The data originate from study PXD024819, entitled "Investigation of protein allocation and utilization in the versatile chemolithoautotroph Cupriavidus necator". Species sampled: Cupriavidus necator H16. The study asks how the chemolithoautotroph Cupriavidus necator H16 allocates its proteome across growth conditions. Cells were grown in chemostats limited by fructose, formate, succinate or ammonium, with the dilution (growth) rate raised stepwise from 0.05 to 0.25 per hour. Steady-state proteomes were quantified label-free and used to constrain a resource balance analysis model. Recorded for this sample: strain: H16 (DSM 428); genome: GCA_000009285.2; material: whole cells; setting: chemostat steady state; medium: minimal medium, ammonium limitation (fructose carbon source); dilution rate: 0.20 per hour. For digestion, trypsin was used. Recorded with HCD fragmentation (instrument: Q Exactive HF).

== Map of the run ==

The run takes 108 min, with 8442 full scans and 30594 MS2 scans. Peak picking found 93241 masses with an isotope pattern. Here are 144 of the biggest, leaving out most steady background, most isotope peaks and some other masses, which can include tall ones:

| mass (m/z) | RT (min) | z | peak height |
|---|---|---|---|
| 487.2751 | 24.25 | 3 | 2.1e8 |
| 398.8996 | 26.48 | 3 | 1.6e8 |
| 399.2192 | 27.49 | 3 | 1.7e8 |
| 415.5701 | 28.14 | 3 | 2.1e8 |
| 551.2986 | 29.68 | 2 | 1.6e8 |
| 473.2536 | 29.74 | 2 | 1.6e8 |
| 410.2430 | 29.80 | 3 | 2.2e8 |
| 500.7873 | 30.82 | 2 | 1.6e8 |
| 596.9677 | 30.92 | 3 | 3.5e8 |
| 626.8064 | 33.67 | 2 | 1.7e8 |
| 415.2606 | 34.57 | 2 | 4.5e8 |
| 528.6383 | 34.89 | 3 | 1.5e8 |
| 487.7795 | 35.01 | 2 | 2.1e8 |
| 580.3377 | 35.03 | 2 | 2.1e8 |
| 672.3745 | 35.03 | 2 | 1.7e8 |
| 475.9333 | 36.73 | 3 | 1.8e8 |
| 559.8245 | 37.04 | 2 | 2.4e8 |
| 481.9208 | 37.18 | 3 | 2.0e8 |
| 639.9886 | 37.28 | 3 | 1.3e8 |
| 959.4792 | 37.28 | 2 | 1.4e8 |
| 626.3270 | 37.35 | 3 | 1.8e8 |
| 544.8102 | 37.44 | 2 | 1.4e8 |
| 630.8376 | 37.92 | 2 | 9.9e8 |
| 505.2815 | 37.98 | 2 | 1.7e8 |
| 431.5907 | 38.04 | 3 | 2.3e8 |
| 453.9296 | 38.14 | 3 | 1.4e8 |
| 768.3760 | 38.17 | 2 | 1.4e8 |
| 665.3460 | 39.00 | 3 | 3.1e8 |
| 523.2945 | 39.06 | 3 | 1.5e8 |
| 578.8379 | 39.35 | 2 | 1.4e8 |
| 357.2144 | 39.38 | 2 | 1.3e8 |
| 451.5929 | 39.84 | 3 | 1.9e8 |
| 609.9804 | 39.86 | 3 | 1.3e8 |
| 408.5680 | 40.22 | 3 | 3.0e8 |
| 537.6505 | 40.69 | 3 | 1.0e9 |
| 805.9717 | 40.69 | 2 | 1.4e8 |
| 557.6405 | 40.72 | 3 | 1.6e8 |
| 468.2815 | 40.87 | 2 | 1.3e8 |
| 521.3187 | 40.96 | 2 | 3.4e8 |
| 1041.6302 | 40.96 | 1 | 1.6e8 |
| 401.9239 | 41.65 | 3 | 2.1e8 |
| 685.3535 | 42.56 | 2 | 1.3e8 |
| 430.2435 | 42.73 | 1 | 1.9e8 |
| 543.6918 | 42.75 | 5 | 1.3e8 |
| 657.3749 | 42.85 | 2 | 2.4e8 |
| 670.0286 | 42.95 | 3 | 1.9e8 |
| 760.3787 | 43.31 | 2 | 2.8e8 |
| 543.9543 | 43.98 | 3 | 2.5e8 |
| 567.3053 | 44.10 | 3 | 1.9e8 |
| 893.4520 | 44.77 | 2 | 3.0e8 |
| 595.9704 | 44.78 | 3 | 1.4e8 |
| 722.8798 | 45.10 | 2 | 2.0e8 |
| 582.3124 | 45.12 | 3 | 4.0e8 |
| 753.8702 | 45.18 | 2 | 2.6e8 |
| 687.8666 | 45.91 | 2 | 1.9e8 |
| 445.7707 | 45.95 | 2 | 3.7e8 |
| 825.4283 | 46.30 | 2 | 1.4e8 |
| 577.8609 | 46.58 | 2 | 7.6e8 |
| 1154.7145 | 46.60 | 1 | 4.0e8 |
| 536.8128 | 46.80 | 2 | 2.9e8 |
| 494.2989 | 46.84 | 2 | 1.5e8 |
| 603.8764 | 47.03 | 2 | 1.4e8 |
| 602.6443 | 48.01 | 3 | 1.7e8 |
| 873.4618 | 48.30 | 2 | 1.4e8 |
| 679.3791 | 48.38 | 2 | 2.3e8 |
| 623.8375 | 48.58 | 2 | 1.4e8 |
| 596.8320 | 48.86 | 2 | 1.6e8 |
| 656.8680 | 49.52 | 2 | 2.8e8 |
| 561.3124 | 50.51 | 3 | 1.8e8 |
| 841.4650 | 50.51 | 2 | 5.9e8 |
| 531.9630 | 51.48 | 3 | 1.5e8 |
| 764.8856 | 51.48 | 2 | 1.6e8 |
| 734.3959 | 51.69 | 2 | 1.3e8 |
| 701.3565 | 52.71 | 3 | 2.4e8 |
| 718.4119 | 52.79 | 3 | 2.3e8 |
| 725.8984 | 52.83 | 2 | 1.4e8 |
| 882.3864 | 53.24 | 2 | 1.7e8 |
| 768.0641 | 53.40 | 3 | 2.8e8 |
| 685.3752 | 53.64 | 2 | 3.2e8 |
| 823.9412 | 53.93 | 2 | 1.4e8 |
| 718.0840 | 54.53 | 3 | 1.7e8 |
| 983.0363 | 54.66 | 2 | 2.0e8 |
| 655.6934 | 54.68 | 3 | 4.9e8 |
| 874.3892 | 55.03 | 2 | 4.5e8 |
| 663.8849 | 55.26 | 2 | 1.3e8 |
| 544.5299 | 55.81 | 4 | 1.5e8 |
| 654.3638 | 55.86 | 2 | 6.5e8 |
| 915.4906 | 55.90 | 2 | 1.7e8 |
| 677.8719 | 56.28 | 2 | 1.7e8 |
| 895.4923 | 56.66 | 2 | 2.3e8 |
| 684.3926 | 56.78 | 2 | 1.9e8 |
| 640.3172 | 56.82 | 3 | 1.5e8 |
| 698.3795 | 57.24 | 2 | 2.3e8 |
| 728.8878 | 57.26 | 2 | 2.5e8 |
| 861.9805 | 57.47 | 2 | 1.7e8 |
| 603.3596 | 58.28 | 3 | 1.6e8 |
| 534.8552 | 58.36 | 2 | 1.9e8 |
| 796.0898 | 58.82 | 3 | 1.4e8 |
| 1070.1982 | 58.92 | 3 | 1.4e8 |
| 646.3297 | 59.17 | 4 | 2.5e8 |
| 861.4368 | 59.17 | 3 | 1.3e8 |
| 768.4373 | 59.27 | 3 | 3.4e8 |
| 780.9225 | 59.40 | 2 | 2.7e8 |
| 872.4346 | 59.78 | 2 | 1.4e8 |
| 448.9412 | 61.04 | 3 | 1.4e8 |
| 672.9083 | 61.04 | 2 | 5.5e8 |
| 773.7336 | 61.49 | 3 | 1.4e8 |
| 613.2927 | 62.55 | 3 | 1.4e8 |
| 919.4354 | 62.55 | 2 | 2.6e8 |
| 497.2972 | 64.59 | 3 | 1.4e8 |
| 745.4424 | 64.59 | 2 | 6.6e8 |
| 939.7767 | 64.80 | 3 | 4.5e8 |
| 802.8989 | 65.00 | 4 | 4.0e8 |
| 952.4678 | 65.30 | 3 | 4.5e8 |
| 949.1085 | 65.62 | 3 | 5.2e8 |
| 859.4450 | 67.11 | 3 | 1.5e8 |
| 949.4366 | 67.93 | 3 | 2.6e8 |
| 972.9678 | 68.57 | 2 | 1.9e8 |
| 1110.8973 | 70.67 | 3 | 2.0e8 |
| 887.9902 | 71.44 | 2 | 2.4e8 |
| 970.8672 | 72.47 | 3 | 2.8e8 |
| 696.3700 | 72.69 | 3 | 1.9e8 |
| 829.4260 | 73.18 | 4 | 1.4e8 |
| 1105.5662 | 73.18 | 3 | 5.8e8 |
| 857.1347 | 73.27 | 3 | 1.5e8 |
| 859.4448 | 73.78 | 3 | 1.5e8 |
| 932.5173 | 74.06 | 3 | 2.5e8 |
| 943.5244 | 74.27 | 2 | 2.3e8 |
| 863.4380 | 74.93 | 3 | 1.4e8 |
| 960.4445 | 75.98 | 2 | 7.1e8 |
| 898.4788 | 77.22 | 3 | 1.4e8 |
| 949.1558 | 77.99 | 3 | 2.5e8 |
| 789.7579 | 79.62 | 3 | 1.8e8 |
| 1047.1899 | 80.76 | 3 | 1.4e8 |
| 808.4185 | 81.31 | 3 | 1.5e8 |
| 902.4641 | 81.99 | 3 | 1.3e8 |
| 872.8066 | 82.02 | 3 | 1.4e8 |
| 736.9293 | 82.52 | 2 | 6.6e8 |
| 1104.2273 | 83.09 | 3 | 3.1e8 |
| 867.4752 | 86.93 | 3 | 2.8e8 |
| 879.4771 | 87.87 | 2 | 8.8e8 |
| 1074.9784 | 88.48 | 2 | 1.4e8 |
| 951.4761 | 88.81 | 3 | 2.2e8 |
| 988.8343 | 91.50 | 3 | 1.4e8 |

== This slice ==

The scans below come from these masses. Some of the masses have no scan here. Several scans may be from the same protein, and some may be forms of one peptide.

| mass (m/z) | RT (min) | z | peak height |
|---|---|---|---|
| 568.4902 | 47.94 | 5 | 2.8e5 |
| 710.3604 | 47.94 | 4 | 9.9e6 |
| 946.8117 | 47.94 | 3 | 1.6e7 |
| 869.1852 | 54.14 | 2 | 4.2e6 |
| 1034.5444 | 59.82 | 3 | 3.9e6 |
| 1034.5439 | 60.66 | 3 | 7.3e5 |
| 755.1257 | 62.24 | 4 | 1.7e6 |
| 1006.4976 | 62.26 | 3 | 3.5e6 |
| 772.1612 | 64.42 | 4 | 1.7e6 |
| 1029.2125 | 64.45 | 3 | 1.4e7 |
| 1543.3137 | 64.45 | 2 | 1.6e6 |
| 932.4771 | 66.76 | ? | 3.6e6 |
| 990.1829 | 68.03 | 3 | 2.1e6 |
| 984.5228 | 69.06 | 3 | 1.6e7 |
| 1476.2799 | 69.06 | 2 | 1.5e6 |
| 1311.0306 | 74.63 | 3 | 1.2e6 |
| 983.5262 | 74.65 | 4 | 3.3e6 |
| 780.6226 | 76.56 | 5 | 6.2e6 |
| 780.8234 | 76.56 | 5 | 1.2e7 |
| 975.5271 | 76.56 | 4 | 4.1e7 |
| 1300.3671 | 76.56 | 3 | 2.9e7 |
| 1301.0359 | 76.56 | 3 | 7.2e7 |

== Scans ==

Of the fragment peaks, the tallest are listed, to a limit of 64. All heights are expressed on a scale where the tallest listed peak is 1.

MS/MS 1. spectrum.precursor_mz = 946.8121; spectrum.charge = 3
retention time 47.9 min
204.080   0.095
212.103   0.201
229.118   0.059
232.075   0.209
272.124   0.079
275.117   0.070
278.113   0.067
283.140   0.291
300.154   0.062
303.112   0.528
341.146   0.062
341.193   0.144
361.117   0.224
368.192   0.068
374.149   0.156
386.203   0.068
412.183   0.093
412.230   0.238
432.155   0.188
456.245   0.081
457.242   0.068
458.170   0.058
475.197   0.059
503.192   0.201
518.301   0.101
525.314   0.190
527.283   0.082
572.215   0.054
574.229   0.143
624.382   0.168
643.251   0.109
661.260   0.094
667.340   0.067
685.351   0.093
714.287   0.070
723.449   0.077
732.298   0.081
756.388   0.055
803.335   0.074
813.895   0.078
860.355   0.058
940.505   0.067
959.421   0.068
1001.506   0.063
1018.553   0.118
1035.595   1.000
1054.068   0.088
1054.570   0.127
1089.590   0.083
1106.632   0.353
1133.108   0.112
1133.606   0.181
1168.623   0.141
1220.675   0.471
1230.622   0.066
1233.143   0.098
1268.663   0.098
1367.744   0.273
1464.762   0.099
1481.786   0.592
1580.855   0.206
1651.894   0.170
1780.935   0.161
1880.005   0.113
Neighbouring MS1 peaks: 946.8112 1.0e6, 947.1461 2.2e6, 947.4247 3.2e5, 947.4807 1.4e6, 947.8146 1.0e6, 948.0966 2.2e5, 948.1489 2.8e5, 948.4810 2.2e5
Peak identities: 341.19 y3 +GHK, 412.23 y4 +A, 525.31 y5 +I, 624.38 y6 +V, 723.45 y7 +V, 1035.60 y10 +PSQ, 518.30 y10^2, 1106.63 y11 +A, 1220.68 y12 +N, 1367.74 y13 +F, 1481.79 y14 +N, 1580.86 y15 +V, 1651.89 y16 +A, 1780.94 y17 +E, 1880.01 y18 +V, 940.51 y18^2, 1018.55 y20^2 +GV, 1054.07 y21^2 +A, 1089.59 y22^2 +A, 1133.11 y23^2 +S, 1168.62 y24^2 +A, 1233.14 y25^2 +E, 1268.66 y26^2 +A, 303.11 b3 +AAC[Carbamidomethyl], 374.15 b4 +A, 503.19 b5 +E, 574.23 b6 +A, 661.26 b7 +S, 732.30 b8 +A, 803.34 b9 +A, 860.36 b10 +G, 959.42 b11 +V, 1464.76 y14-17, 643.25 b7-18, 714.29 b8-18, 275.12 a3, 475.20 a5, 204.08 AC[Carbamidomethyl]-28 internal, 229.12 VE internal, 232.08 AC[Carbamidomethyl] internal, 272.12 AEA internal, 283.14 NAP internal, 300.15 VEA internal, 361.12 C[Carbamidomethyl]AE internal, 432.16 AC[Carbamidomethyl]AE internal, 1054.57 y21^2+i, 1133.61 y23^2+i
Sequence: AAC[Carbamidomethyl]AEASAAGVVEAVNFNAPSQVVIAGHK 99%

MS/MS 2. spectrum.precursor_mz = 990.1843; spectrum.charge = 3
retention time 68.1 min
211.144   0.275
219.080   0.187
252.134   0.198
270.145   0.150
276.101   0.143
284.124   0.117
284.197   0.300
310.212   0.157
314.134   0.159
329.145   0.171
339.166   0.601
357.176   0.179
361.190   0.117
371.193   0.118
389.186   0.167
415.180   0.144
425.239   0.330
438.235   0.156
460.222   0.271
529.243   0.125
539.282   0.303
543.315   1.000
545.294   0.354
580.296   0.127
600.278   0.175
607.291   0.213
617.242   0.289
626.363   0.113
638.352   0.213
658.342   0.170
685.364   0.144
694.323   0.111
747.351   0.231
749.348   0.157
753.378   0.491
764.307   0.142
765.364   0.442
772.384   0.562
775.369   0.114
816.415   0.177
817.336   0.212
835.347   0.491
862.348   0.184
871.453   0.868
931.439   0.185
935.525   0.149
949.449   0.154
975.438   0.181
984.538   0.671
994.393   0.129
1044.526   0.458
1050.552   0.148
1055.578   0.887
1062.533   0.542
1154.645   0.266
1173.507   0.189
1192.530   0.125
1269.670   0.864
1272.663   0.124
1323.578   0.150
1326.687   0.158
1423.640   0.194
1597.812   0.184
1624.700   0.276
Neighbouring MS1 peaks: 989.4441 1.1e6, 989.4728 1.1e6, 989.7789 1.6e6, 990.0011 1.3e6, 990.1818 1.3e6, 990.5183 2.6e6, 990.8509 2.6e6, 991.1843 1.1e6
Peak identities: 543.32 y5, 658.34 y6 +D, 772.38 y7 +N, 871.45 y8 +V, 984.54 y9 +I, 1055.58 y10 +A, 1154.65 y11 +V, 1269.67 y12 +D, 1597.81 y15 +N[Deamidated]NV, 219.08 b2 +M[Oxidation]A, 276.10 b3 +G, 389.19 b4 +L, 460.22 b5 +A, 607.29 b6 +F, 694.32 b7 +S, 765.36 b8 +A, 949.45 b10 +PS, 1062.53 b11 +I, 1272.66 b13 +PL, 747.35 b8-18, 931.44 b10-18, 1044.53 b11-18, 361.19 a4, 211.14 IP internal, 284.12 PDA internal, 284.20 VAI internal, 310.21 PLV internal, 329.15 VN[Deamidated]N internal, 425.24 PLVN[Deamidated] internal, 539.28 PLVN[Deamidated]N internal, 638.35 PLVN[Deamidated]NV internal
Sequence: M[Oxidation]AGLAFSAPSIPLVN[Deamidated]NVDVAIVNDPDAIK 50%; or M[Oxidation]AGLAFSAPSIPLVNN[Deamidated]VDVAIVNDPDAIK 40%

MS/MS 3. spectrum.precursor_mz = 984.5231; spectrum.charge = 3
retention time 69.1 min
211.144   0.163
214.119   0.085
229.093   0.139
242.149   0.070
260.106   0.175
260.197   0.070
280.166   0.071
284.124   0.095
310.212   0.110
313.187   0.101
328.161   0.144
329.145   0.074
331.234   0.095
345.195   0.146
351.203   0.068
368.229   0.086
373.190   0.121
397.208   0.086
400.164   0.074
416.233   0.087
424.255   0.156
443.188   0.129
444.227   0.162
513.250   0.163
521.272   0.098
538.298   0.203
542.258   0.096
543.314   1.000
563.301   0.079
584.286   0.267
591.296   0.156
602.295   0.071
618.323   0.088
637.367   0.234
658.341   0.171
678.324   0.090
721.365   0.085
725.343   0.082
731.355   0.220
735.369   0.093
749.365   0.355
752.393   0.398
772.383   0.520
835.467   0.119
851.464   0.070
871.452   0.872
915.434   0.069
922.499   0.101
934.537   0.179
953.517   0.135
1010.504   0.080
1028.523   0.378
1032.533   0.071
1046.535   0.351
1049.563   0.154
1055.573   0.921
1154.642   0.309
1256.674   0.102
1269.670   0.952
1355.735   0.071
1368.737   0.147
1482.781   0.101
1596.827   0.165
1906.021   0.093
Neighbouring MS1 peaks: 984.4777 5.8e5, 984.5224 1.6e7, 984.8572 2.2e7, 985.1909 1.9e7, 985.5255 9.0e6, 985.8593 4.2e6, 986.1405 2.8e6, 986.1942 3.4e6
Peak identities: 260.20 y2 +IK, 331.23 y3 +A, 543.31 y5 +PD, 658.34 y6 +D, 772.38 y7 +N, 871.45 y8 +V, 1055.57 y10 +AI, 1154.64 y11 +V, 1269.67 y12 +D, 1368.74 y13 +V, 1482.78 y14 +N, 1596.83 y15 +N, 1906.02 y18 +PLV, 953.52 y18^2, 260.11 b3 +MAG, 373.19 b4 +L, 444.23 b5 +A, 591.30 b6 +F, 678.32 b7 +S, 749.37 b8 +A, 1046.54 b11 +PSI, 1256.67 b13 +PL, 1355.74 b14 +V, 731.36 b8-18, 915.43 b10-18, 1028.52 b11-18, 345.20 a4, 416.23 a5, 563.30 a6, 211.14 IP internal, 214.12 VN internal, 229.09 NN internal, 242.15 AGL internal, 284.12 PDA internal, 310.21 PLV internal, 313.19 AGLA internal, 328.16 VNN internal, 329.15 NVD internal, 397.21 PDAI internal, 424.26 PLVN internal, 443.19 NNVD internal, 538.30 PLVNN internal, 637.37 PLVNNV internal
Sequence: MAGLAFSAPSIPLVNNVDVAIVNDPDAIK 99%

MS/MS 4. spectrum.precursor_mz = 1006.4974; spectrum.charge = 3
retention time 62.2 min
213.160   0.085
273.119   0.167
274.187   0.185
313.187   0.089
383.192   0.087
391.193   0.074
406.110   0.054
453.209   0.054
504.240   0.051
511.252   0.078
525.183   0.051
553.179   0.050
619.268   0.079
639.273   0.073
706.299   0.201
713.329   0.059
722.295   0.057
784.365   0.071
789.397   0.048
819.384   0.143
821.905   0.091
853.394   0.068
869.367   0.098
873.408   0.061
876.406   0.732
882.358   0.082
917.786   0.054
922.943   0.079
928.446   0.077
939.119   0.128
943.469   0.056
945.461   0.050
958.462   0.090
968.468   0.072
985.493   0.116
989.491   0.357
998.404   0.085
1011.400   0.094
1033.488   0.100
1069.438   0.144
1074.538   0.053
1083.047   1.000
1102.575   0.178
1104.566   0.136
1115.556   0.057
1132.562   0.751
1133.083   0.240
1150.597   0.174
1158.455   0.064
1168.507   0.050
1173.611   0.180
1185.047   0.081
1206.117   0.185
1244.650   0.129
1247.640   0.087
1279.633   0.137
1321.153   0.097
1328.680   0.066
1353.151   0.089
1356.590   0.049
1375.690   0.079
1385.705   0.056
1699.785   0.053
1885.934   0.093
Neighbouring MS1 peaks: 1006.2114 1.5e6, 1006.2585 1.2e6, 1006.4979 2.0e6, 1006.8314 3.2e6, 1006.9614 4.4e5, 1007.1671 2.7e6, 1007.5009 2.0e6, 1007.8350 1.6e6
Peak identities: 274.19 y2 +VR, 504.24 y4 +DD, 619.27 y5 +D, 706.30 y6 +S, 819.38 y7 +L, 876.41 y8 +G, 989.49 y9 +L, 1102.58 y10 +I, 1173.61 y11 +A, 1244.65 y12 +A, 1375.69 y13 +M, 1885.93 y19, 943.47 y19^2, 1033.49 b9, 1132.56 b10 +V, 1328.68 b12 +PV, 1385.71 b13 +G, 821.91 b16^2 +EGA, 922.94 b18^2 +MA, 958.46 b19^2 +A, 1104.57 a10, 383.19 PVGE internal, 511.25 PVGEGA internal
Sequence: FRAQAMQEAVPVGEGAMAAILGLSDDDVR 99%

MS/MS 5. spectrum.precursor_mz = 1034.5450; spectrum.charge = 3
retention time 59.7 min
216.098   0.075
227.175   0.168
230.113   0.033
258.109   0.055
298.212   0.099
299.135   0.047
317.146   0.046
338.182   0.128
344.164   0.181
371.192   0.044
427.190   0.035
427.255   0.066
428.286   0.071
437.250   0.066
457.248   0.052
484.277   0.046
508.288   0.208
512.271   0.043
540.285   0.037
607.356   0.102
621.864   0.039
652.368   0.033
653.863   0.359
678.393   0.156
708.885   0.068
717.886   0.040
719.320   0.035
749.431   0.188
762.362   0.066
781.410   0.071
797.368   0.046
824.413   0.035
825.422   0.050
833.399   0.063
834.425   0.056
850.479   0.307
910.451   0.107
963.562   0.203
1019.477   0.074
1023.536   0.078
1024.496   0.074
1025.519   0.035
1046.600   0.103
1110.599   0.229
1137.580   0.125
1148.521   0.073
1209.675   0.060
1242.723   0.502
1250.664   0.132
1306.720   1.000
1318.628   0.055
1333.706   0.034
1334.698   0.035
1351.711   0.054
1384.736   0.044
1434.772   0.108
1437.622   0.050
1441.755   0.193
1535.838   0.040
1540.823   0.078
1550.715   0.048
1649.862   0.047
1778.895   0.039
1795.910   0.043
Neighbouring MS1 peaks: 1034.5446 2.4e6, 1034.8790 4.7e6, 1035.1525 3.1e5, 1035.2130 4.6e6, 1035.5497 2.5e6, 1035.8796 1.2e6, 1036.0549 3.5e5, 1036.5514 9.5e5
Peak identities: 338.18 y2 +YR, 437.25 y3 +V, 508.29 y4 +A, 607.36 y5 +V, 678.39 y6 +A, 749.43 y7 +A, 850.48 y8 +T, 963.56 y9 +L, 1110.60 y10 +M[Oxidation], 1209.68 y11 +V, 1306.72 y12 +P, 653.86 y12^2, 1434.77 y13 +Q, 717.89 y13^2, 1535.84 y14 +T, 1649.86 y15 +N, 227.18 b2 +LI, 298.21 b3 +A, 427.26 b4 +E, 484.28 b5 +G, 652.37 b7 +PA, 781.41 b8 +E, 910.45 b9 +E, 1023.54 b10 +L, 1137.58 b11 +N, 1250.66 b12 +L, 1351.71 b13 +T, 1795.91 b17, 1046.60 y10-64, 1242.72 y12-64, 621.86 y12-64^2, 708.89 y13-18^2, 1333.71 b13-18, 1778.90 b17-17, 216.10 TN internal, 230.11 TQ internal, 258.11 AEG internal, 299.14 TTN-18 internal, 317.15 TTN internal, 344.16 PVM[Oxidation] internal, 371.19 IAEG internal, 457.25 PVM[Oxidation]L internal
Sequence: LIAEGPAEELNLTTNTQPVM[Oxidation]LTAAVAVYR 99%

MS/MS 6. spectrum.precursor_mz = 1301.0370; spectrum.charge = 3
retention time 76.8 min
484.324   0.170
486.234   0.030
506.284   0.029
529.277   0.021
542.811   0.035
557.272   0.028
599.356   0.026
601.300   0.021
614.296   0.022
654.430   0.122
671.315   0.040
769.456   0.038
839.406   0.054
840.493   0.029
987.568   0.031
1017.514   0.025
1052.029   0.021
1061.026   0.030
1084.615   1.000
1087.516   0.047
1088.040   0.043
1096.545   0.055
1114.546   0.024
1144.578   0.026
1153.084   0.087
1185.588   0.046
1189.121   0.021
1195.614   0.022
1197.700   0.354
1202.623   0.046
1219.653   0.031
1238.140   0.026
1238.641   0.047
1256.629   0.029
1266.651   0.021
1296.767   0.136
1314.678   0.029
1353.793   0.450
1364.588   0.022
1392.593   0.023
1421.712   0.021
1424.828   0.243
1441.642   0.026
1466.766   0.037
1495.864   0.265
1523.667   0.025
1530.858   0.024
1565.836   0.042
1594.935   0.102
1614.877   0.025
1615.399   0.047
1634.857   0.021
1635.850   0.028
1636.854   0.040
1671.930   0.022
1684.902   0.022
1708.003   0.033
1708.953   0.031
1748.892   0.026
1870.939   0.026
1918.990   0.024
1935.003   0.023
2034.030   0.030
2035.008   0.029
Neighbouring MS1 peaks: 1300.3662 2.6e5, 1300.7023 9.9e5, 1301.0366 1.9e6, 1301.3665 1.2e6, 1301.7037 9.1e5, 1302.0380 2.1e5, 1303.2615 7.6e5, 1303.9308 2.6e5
Peak identities: 484.32 y4, 654.43 y6 +AV, 769.46 y7 +D, 840.49 y8 +A, 987.57 y9 +F, 1084.62 y10 +P, 542.81 y10^2, 1197.70 y11 +I, 599.36 y11^2, 1296.77 y12 +V, 1353.79 y13 +G, 1424.83 y14 +A, 1495.86 y15 +A, 1594.94 y16 +V, 1708.00 y17 +L, 1530.86 y31^2, 1614.88 y33^2 +PA, 1671.93 y35^2 +GG, 486.23 b4, 557.27 b5 +A, 614.30 b6 +G, 671.32 b7 +G, 839.41 b9 +PA, 1219.65 b13, 1684.90 b18, 1870.94 b20 +GE, 2034.03 b21 +Y, 1017.51 b21^2, 1061.03 b22^2 +S, 1096.55 b23^2 +A, 1153.08 b24^2 +L, 1202.62 b25^2 +V, 1238.14 b26^2 +A, 1565.84 b33^2, 1466.77 b16-18, 1052.03 b22-18^2, 529.28 a5, 601.30 PFADAV internal, 1238.64 b26^2+i
Sequence: AWLDAGGPAPALVAGHSLGEYSALVAAGVIPFADAVPLVR isolated at M+2 99%

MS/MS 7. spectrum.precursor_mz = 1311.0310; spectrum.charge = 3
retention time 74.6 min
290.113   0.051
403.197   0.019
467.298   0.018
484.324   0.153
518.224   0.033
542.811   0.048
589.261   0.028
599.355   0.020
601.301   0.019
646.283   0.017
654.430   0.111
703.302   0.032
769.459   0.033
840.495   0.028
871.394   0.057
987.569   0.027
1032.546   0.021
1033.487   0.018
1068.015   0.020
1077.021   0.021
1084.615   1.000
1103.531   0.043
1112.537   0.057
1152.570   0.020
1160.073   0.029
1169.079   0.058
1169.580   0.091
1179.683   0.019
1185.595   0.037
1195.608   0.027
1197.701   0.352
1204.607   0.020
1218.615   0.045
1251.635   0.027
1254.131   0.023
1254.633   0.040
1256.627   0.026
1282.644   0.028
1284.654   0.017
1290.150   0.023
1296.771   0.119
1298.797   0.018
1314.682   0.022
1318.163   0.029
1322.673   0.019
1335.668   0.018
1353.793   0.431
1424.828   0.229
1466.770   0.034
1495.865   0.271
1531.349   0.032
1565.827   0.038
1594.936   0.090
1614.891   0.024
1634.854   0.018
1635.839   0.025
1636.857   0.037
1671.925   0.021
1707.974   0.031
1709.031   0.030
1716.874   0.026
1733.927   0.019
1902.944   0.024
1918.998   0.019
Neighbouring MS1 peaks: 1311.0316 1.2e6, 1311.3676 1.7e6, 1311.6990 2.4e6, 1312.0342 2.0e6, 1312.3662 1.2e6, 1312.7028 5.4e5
Peak identities: 484.32 y4, 654.43 y6 +AV, 769.46 y7 +D, 840.50 y8 +A, 987.57 y9 +F, 1084.62 y10 +P, 542.81 y10^2, 1197.70 y11 +I, 599.36 y11^2, 1296.77 y12 +V, 1353.79 y13 +G, 1424.83 y14 +A, 1495.87 y15 +A, 1594.94 y16 +V, 1614.89 y33^2, 1671.93 y35^2 +GG, 290.11 b2 +AW[Dioxidation], 403.20 b3 +L, 518.22 b4 +D, 589.26 b5 +A, 646.28 b6 +G, 703.30 b7 +G, 871.39 b9 +PA, 1152.57 b12 +PAL, 1251.64 b13 +V, 1322.67 b14 +A, 1716.87 b18, 1902.94 b20 +GE, 1077.02 b22^2 +YS, 1112.54 b23^2 +A, 1169.08 b24^2 +L, 1218.62 b25^2 +V, 1254.13 b26^2 +A, 1318.16 b28^2 +AG, 467.30 y4-17, 1179.68 y11-18, 1068.02 b22-18^2, 1103.53 b23-18^2, 1160.07 b24-18^2, 601.30 PFADAV internal, 1169.58 b24^2+i, 1254.63 b26^2+i
Sequence: AW[Dioxidation]LDAGGPAPALVAGHSLGEYSALVAAGVIPFADAVPLVR 90%

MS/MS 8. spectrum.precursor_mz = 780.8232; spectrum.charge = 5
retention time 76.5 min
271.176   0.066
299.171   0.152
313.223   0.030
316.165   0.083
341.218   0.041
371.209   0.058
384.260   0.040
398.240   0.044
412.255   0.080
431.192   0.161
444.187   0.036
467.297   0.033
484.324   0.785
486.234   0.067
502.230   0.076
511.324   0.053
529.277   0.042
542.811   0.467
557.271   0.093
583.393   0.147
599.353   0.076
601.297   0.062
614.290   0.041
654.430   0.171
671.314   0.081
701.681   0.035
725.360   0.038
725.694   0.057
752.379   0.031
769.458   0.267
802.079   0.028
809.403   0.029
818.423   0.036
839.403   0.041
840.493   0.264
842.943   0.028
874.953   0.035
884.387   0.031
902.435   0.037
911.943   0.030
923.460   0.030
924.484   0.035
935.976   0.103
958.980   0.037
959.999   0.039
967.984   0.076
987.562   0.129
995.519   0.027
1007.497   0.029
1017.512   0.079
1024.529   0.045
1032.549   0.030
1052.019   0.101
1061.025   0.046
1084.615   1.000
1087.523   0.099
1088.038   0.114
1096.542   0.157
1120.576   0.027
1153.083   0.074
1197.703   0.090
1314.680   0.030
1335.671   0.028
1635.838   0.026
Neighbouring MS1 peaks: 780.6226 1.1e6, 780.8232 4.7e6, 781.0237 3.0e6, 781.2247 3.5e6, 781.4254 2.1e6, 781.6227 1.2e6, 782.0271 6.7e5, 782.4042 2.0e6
Peak identities: 484.32 y4, 583.39 y5 +V, 654.43 y6 +A, 769.46 y7 +D, 840.49 y8 +A, 987.56 y9 +F, 1084.62 y10 +P, 542.81 y10^2, 1197.70 y11 +I, 599.35 y11^2, 371.21 b3 +AWL, 486.23 b4 +D, 557.27 b5 +A, 614.29 b6 +G, 671.31 b7 +G, 839.40 b9 +PA, 1007.50 b11 +PA, 1120.58 b12 +L, 842.94 b18^2, 935.98 b20^2 +GE, 1017.51 b21^2 +Y, 1061.03 b22^2 +S, 1096.54 b23^2 +A, 1153.08 b24^2 +L, 467.30 y4-17, 1052.02 b22-18^2, 529.28 a5, 299.17 VAAG internal, 316.17 PFA internal, 341.22 LVAG internal, 431.19 PFAD internal, 502.23 PFADA internal, 601.30 PFADAV internal
Sequence: AWLDAGGPAPALVAGHSLGEYSALVAAGVIPFADAVPLVR isolated at M+1 99%

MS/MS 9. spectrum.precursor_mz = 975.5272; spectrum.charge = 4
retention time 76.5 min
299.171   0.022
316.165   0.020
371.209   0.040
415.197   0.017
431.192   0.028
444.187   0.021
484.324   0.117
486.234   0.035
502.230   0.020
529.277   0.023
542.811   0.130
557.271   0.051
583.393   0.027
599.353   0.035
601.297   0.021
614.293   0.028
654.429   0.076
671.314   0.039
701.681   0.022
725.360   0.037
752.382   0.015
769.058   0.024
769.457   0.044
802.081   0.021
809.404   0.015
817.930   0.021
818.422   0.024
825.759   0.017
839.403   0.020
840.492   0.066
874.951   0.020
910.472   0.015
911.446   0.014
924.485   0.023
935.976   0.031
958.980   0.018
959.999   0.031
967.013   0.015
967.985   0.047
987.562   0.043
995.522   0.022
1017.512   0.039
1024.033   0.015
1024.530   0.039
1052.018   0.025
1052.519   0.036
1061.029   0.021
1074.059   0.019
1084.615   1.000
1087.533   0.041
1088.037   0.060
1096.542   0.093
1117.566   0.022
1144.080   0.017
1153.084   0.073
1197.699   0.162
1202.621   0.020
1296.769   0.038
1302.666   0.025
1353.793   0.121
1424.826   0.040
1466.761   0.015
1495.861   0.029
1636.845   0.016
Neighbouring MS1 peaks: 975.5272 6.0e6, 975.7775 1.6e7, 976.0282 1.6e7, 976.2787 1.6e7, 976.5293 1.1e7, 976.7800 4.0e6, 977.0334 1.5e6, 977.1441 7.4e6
Compared with scan 7, the neutral mass is about 31.99 Da lighter. Shared peaks include scan 7's y10, y10^2, y11, y11^2, y12, y13, y14 and y15. Moved by the same mass: scan 7's b3 to 371.21, b4 to 486.23, b5 to 557.27, b6 to 614.29, b7 to 671.31.
Peak identities: 484.32 y4, 583.39 y5 +V, 654.43 y6 +A, 769.46 y7 +D, 840.49 y8 +A, 987.56 y9 +F, 1084.62 y10 +P, 542.81 y10^2, 1197.70 y11 +I, 599.35 y11^2, 1296.77 y12 +V, 1353.79 y13 +G, 1424.83 y14 +A, 1495.86 y15 +A, 371.21 b3 +AWL, 486.23 b4 +D, 557.27 b5 +A, 614.29 b6 +G, 671.31 b7 +G, 839.40 b9 +PA, 935.98 b20^2, 1017.51 b21^2 +Y, 1061.03 b22^2 +S, 1096.54 b23^2 +A, 1153.08 b24^2 +L, 1202.62 b25^2 +V, 1466.76 b16-18, 1052.02 b22-18^2, 1087.53 b23-18^2, 1144.08 b24-18^2, 529.28 a5, 299.17 VAAG internal, 316.17 PFA internal, 415.20 WLD internal, 431.19 PFAD internal, 502.23 PFADA internal, 601.30 PFADAV internal, 1052.52 b22-18^2+i, 1088.04 b23-18^2+i
Sequence: AWLDAGGPAPALVAGHSLGEYSALVAAGVIPFADAVPLVR 99%

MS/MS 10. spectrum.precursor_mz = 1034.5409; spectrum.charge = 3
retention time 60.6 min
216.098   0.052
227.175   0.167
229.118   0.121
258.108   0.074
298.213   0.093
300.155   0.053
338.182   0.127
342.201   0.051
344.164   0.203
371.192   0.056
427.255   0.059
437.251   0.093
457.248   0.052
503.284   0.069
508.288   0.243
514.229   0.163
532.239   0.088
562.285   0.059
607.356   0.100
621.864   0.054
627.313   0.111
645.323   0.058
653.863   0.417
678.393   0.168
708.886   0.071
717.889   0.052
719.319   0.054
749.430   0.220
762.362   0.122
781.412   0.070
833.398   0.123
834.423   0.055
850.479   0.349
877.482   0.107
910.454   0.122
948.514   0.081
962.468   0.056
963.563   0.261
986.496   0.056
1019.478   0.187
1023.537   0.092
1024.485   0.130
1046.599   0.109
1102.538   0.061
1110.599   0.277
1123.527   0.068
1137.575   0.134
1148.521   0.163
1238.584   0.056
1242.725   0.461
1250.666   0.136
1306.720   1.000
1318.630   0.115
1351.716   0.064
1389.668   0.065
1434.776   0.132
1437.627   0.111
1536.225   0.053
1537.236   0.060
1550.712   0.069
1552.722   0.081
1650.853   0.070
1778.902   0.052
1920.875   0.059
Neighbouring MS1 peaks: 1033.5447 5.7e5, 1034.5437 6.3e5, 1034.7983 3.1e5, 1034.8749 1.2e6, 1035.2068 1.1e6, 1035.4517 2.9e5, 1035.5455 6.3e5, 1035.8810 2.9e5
The same precursor as scan 5. Recurring here: scan 5's y7, y8, y9, y10, y12, y12^2, y13 and y13^2.
Peak identities: 338.18 y2 +YR, 437.25 y3 +V, 508.29 y4 +A, 607.36 y5 +V, 678.39 y6 +A, 749.43 y7 +A, 850.48 y8 +T, 963.56 y9 +L, 1110.60 y10 +M[Oxidation], 1306.72 y12 +PV, 653.86 y12^2, 1434.78 y13 +Q, 717.89 y13^2, 227.18 b2 +LI, 298.21 b3 +A, 427.26 b4 +E, 781.41 b8, 910.45 b9 +E, 1023.54 b10 +L, 1137.58 b11 +N, 1250.67 b12 +L, 1351.72 b13 +T, 1046.60 y10-64, 1242.73 y12-64, 621.86 y12-64^2, 708.89 y13-18^2, 216.10 TN internal, 258.11 AEG internal, 344.16 PVM[Oxidation] internal, 371.19 IAEG internal, 457.25 PVM[Oxidation]L internal
Sequence: LIAEGPAEELNLTTNTQPVM[Oxidation]LTAAVAVYR 99%

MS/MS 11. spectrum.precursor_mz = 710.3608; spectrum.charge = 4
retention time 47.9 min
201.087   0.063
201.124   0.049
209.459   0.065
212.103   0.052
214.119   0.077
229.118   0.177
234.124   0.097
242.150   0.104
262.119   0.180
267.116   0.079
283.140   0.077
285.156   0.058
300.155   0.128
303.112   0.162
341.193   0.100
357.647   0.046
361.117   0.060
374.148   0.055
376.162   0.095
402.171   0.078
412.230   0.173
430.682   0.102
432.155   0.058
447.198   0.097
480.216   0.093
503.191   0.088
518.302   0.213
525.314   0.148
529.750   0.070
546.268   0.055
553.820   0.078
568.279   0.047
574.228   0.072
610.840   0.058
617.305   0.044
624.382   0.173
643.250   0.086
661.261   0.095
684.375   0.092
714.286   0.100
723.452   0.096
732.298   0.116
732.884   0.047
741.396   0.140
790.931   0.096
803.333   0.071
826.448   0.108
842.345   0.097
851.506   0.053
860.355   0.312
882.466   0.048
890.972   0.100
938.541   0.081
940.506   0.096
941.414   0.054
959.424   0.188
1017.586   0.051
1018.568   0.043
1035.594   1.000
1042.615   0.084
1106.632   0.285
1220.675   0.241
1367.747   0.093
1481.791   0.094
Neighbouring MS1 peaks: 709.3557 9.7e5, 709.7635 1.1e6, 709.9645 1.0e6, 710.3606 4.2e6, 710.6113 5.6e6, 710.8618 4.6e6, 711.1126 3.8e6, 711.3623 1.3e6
Same neutral mass as scan 1, in a different charge state and at about the same time. Shared peaks include scan 1's y7, y10, y10^2, y11, y12, y13, y14 and y18^2.
Peak identities: 341.19 y3 +GHK, 412.23 y4 +A, 525.31 y5 +I, 624.38 y6 +V, 723.45 y7 +V, 851.51 y8 +Q, 938.54 y9 +S, 1035.59 y10 +P, 518.30 y10^2, 1106.63 y11 +A, 553.82 y11^2, 1220.68 y12 +N, 610.84 y12^2, 1367.75 y13 +F, 684.38 y13^2, 1481.79 y14 +N, 741.40 y14^2, 790.93 y15^2 +V, 826.45 y16^2 +A, 890.97 y17^2 +E, 940.51 y18^2 +V, 303.11 b3 +AAC[Carbamidomethyl], 374.15 b4 +A, 503.19 b5 +E, 574.23 b6 +A, 661.26 b7 +S, 732.30 b8 +A, 803.33 b9 +A, 860.36 b10 +G, 959.42 b11 +V, 1017.59 y10-18, 732.88 y14-17^2, 643.25 b7-18, 714.29 b8-18, 842.35 b10-18, 941.41 b11-18, 201.09 AE internal, 201.12 VE-28 internal, 214.12 VN internal, 229.12 VE internal, 234.12 NF-28 internal, 242.15 IAG internal, 262.12 NF internal, 283.14 NAP internal, 285.16 AVN internal, 300.16 VEA internal, 361.12 C[Carbamidomethyl]AE internal, 376.16 NFN internal, 432.16 AC[Carbamidomethyl]AE internal, 447.20 NFNA internal
Sequence: AAC[Carbamidomethyl]AEASAAGVVEAVNFNAPSQVVIAGHK 99%

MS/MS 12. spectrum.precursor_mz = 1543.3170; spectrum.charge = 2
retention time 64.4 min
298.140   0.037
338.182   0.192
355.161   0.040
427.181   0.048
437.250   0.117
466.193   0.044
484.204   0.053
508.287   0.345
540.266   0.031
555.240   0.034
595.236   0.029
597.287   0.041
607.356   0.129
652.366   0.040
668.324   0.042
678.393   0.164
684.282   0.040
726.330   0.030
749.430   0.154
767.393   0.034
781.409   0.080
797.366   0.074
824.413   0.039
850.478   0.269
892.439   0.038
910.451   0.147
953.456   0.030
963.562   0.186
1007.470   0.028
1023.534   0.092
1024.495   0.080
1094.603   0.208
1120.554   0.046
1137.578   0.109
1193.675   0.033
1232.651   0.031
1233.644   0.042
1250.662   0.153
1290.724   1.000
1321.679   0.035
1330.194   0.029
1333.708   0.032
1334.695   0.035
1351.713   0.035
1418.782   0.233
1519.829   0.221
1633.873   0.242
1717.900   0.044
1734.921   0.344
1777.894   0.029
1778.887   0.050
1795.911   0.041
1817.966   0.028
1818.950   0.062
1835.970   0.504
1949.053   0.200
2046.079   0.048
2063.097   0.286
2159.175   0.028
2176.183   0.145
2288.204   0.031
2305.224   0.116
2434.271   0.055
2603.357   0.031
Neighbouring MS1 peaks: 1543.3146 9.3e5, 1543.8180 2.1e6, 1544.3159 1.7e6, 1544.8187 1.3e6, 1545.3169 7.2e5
Against scan 10, this peptide measures about 15.98 Da lighter. Shared peaks include scan 10's y2, y3, y4, y5, y6, y7, y8 and y9. Shifted by that mass: that scan's y10 to 1094.60, y12 to 1290.72, y13 to 1418.78.
Peak identities: 338.18 y2 +YR, 437.25 y3 +V, 508.29 y4 +A, 607.36 y5 +V, 678.39 y6 +A, 749.43 y7 +A, 850.48 y8 +T, 963.56 y9 +L, 1094.60 y10 +M, 1193.68 y11 +V, 1290.72 y12 +P, 1418.78 y13 +Q, 1519.83 y14 +T, 1633.87 y15 +N, 1734.92 y16 +T, 1835.97 y17 +T, 1949.05 y18 +L, 2063.10 y19 +N, 2176.18 y20 +L, 2305.22 y21 +E, 2434.27 y22 +E, 1330.19 y25^2 +GPA, 652.37 b7, 781.41 b8 +E, 910.45 b9 +E, 1023.53 b10 +L, 1137.58 b11 +N, 1250.66 b12 +L, 1351.71 b13 +T, 1795.91 b17, 1717.90 y16-17, 1817.97 y17-18, 1818.95 y17-17, 2046.08 y19-17, 2288.20 y21-17, 1321.68 y25-17^2, 892.44 b9-18, 1120.55 b11-17, 1232.65 b12-18, 1233.64 b12-17, 1333.71 b13-18, 1334.70 b13-17, 1777.89 b17-18, 1778.89 b17-17, 298.14 PAE internal, 355.16 AEGP internal, 427.18 PAEE internal, 540.27 PAEEL internal
Sequence: LIAEGPAEELNLTTNTQPVMLTAAVAVYR 99%

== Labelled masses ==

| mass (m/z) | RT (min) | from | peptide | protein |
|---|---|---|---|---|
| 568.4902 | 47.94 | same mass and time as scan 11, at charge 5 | AAC[Carbamidomethyl]AEASAAGVVEAVNFNAPSQVVIAGHK | fabD |
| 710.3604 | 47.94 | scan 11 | AAC[Carbamidomethyl]AEASAAGVVEAVNFNAPSQVVIAGHK | fabD |
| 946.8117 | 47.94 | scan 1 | AAC[Carbamidomethyl]AEASAAGVVEAVNFNAPSQVVIAGHK | fabD |
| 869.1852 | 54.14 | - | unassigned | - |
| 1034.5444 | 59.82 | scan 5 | LIAEGPAEELNLTTNTQPVM[Oxidation]LTAAVAVYR | fabD |
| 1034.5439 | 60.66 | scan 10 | LIAEGPAEELNLTTNTQPVM[Oxidation]LTAAVAVYR | fabD |
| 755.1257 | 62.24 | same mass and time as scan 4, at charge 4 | FRAQAMQEAVPVGEGAMAAILGLSDDDVR | fabD |
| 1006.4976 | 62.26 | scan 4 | FRAQAMQEAVPVGEGAMAAILGLSDDDVR | fabD |
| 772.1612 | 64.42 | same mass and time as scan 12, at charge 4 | LIAEGPAEELNLTTNTQPVMLTAAVAVYR | fabD |
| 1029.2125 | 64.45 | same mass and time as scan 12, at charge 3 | LIAEGPAEELNLTTNTQPVMLTAAVAVYR | fabD |
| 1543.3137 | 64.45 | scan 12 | LIAEGPAEELNLTTNTQPVMLTAAVAVYR | fabD |
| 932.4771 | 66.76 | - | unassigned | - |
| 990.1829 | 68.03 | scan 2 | M[Oxidation]AGLAFSAPSIPLVN[Deamidated]NVDVAIVNDPDAIK (uncertain) | fabD |
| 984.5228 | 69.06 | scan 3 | MAGLAFSAPSIPLVNNVDVAIVNDPDAIK | fabD |
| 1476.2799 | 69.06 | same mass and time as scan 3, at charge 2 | MAGLAFSAPSIPLVNNVDVAIVNDPDAIK | fabD |
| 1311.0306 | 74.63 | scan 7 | AW[Dioxidation]LDAGGPAPALVAGHSLGEYSALVAAGVIPFADAVPLVR | fabD |
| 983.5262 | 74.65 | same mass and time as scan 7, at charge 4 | AW[Dioxidation]LDAGGPAPALVAGHSLGEYSALVAAGVIPFADAVPLVR | fabD |
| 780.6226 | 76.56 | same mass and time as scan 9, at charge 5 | AWLDAGGPAPALVAGHSLGEYSALVAAGVIPFADAVPLVR | fabD |
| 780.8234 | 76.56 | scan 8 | AWLDAGGPAPALVAGHSLGEYSALVAAGVIPFADAVPLVR isolated at M+1 | fabD |
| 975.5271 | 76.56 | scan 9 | AWLDAGGPAPALVAGHSLGEYSALVAAGVIPFADAVPLVR | fabD |
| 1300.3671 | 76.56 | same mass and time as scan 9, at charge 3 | AWLDAGGPAPALVAGHSLGEYSALVAAGVIPFADAVPLVR | fabD |
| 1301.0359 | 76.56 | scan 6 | AWLDAGGPAPALVAGHSLGEYSALVAAGVIPFADAVPLVR isolated at M+2 | fabD |

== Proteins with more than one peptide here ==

- Scans 1, 2, 3, 4, 5, 6, 7, 8, 9, 10, 11 and 12: 5 peptides of Malonyl CoA-acyl carrier protein transacylase (fabD, Q0K8M0). These scans cover residues 45-171 and 214-242 of its 309 residues.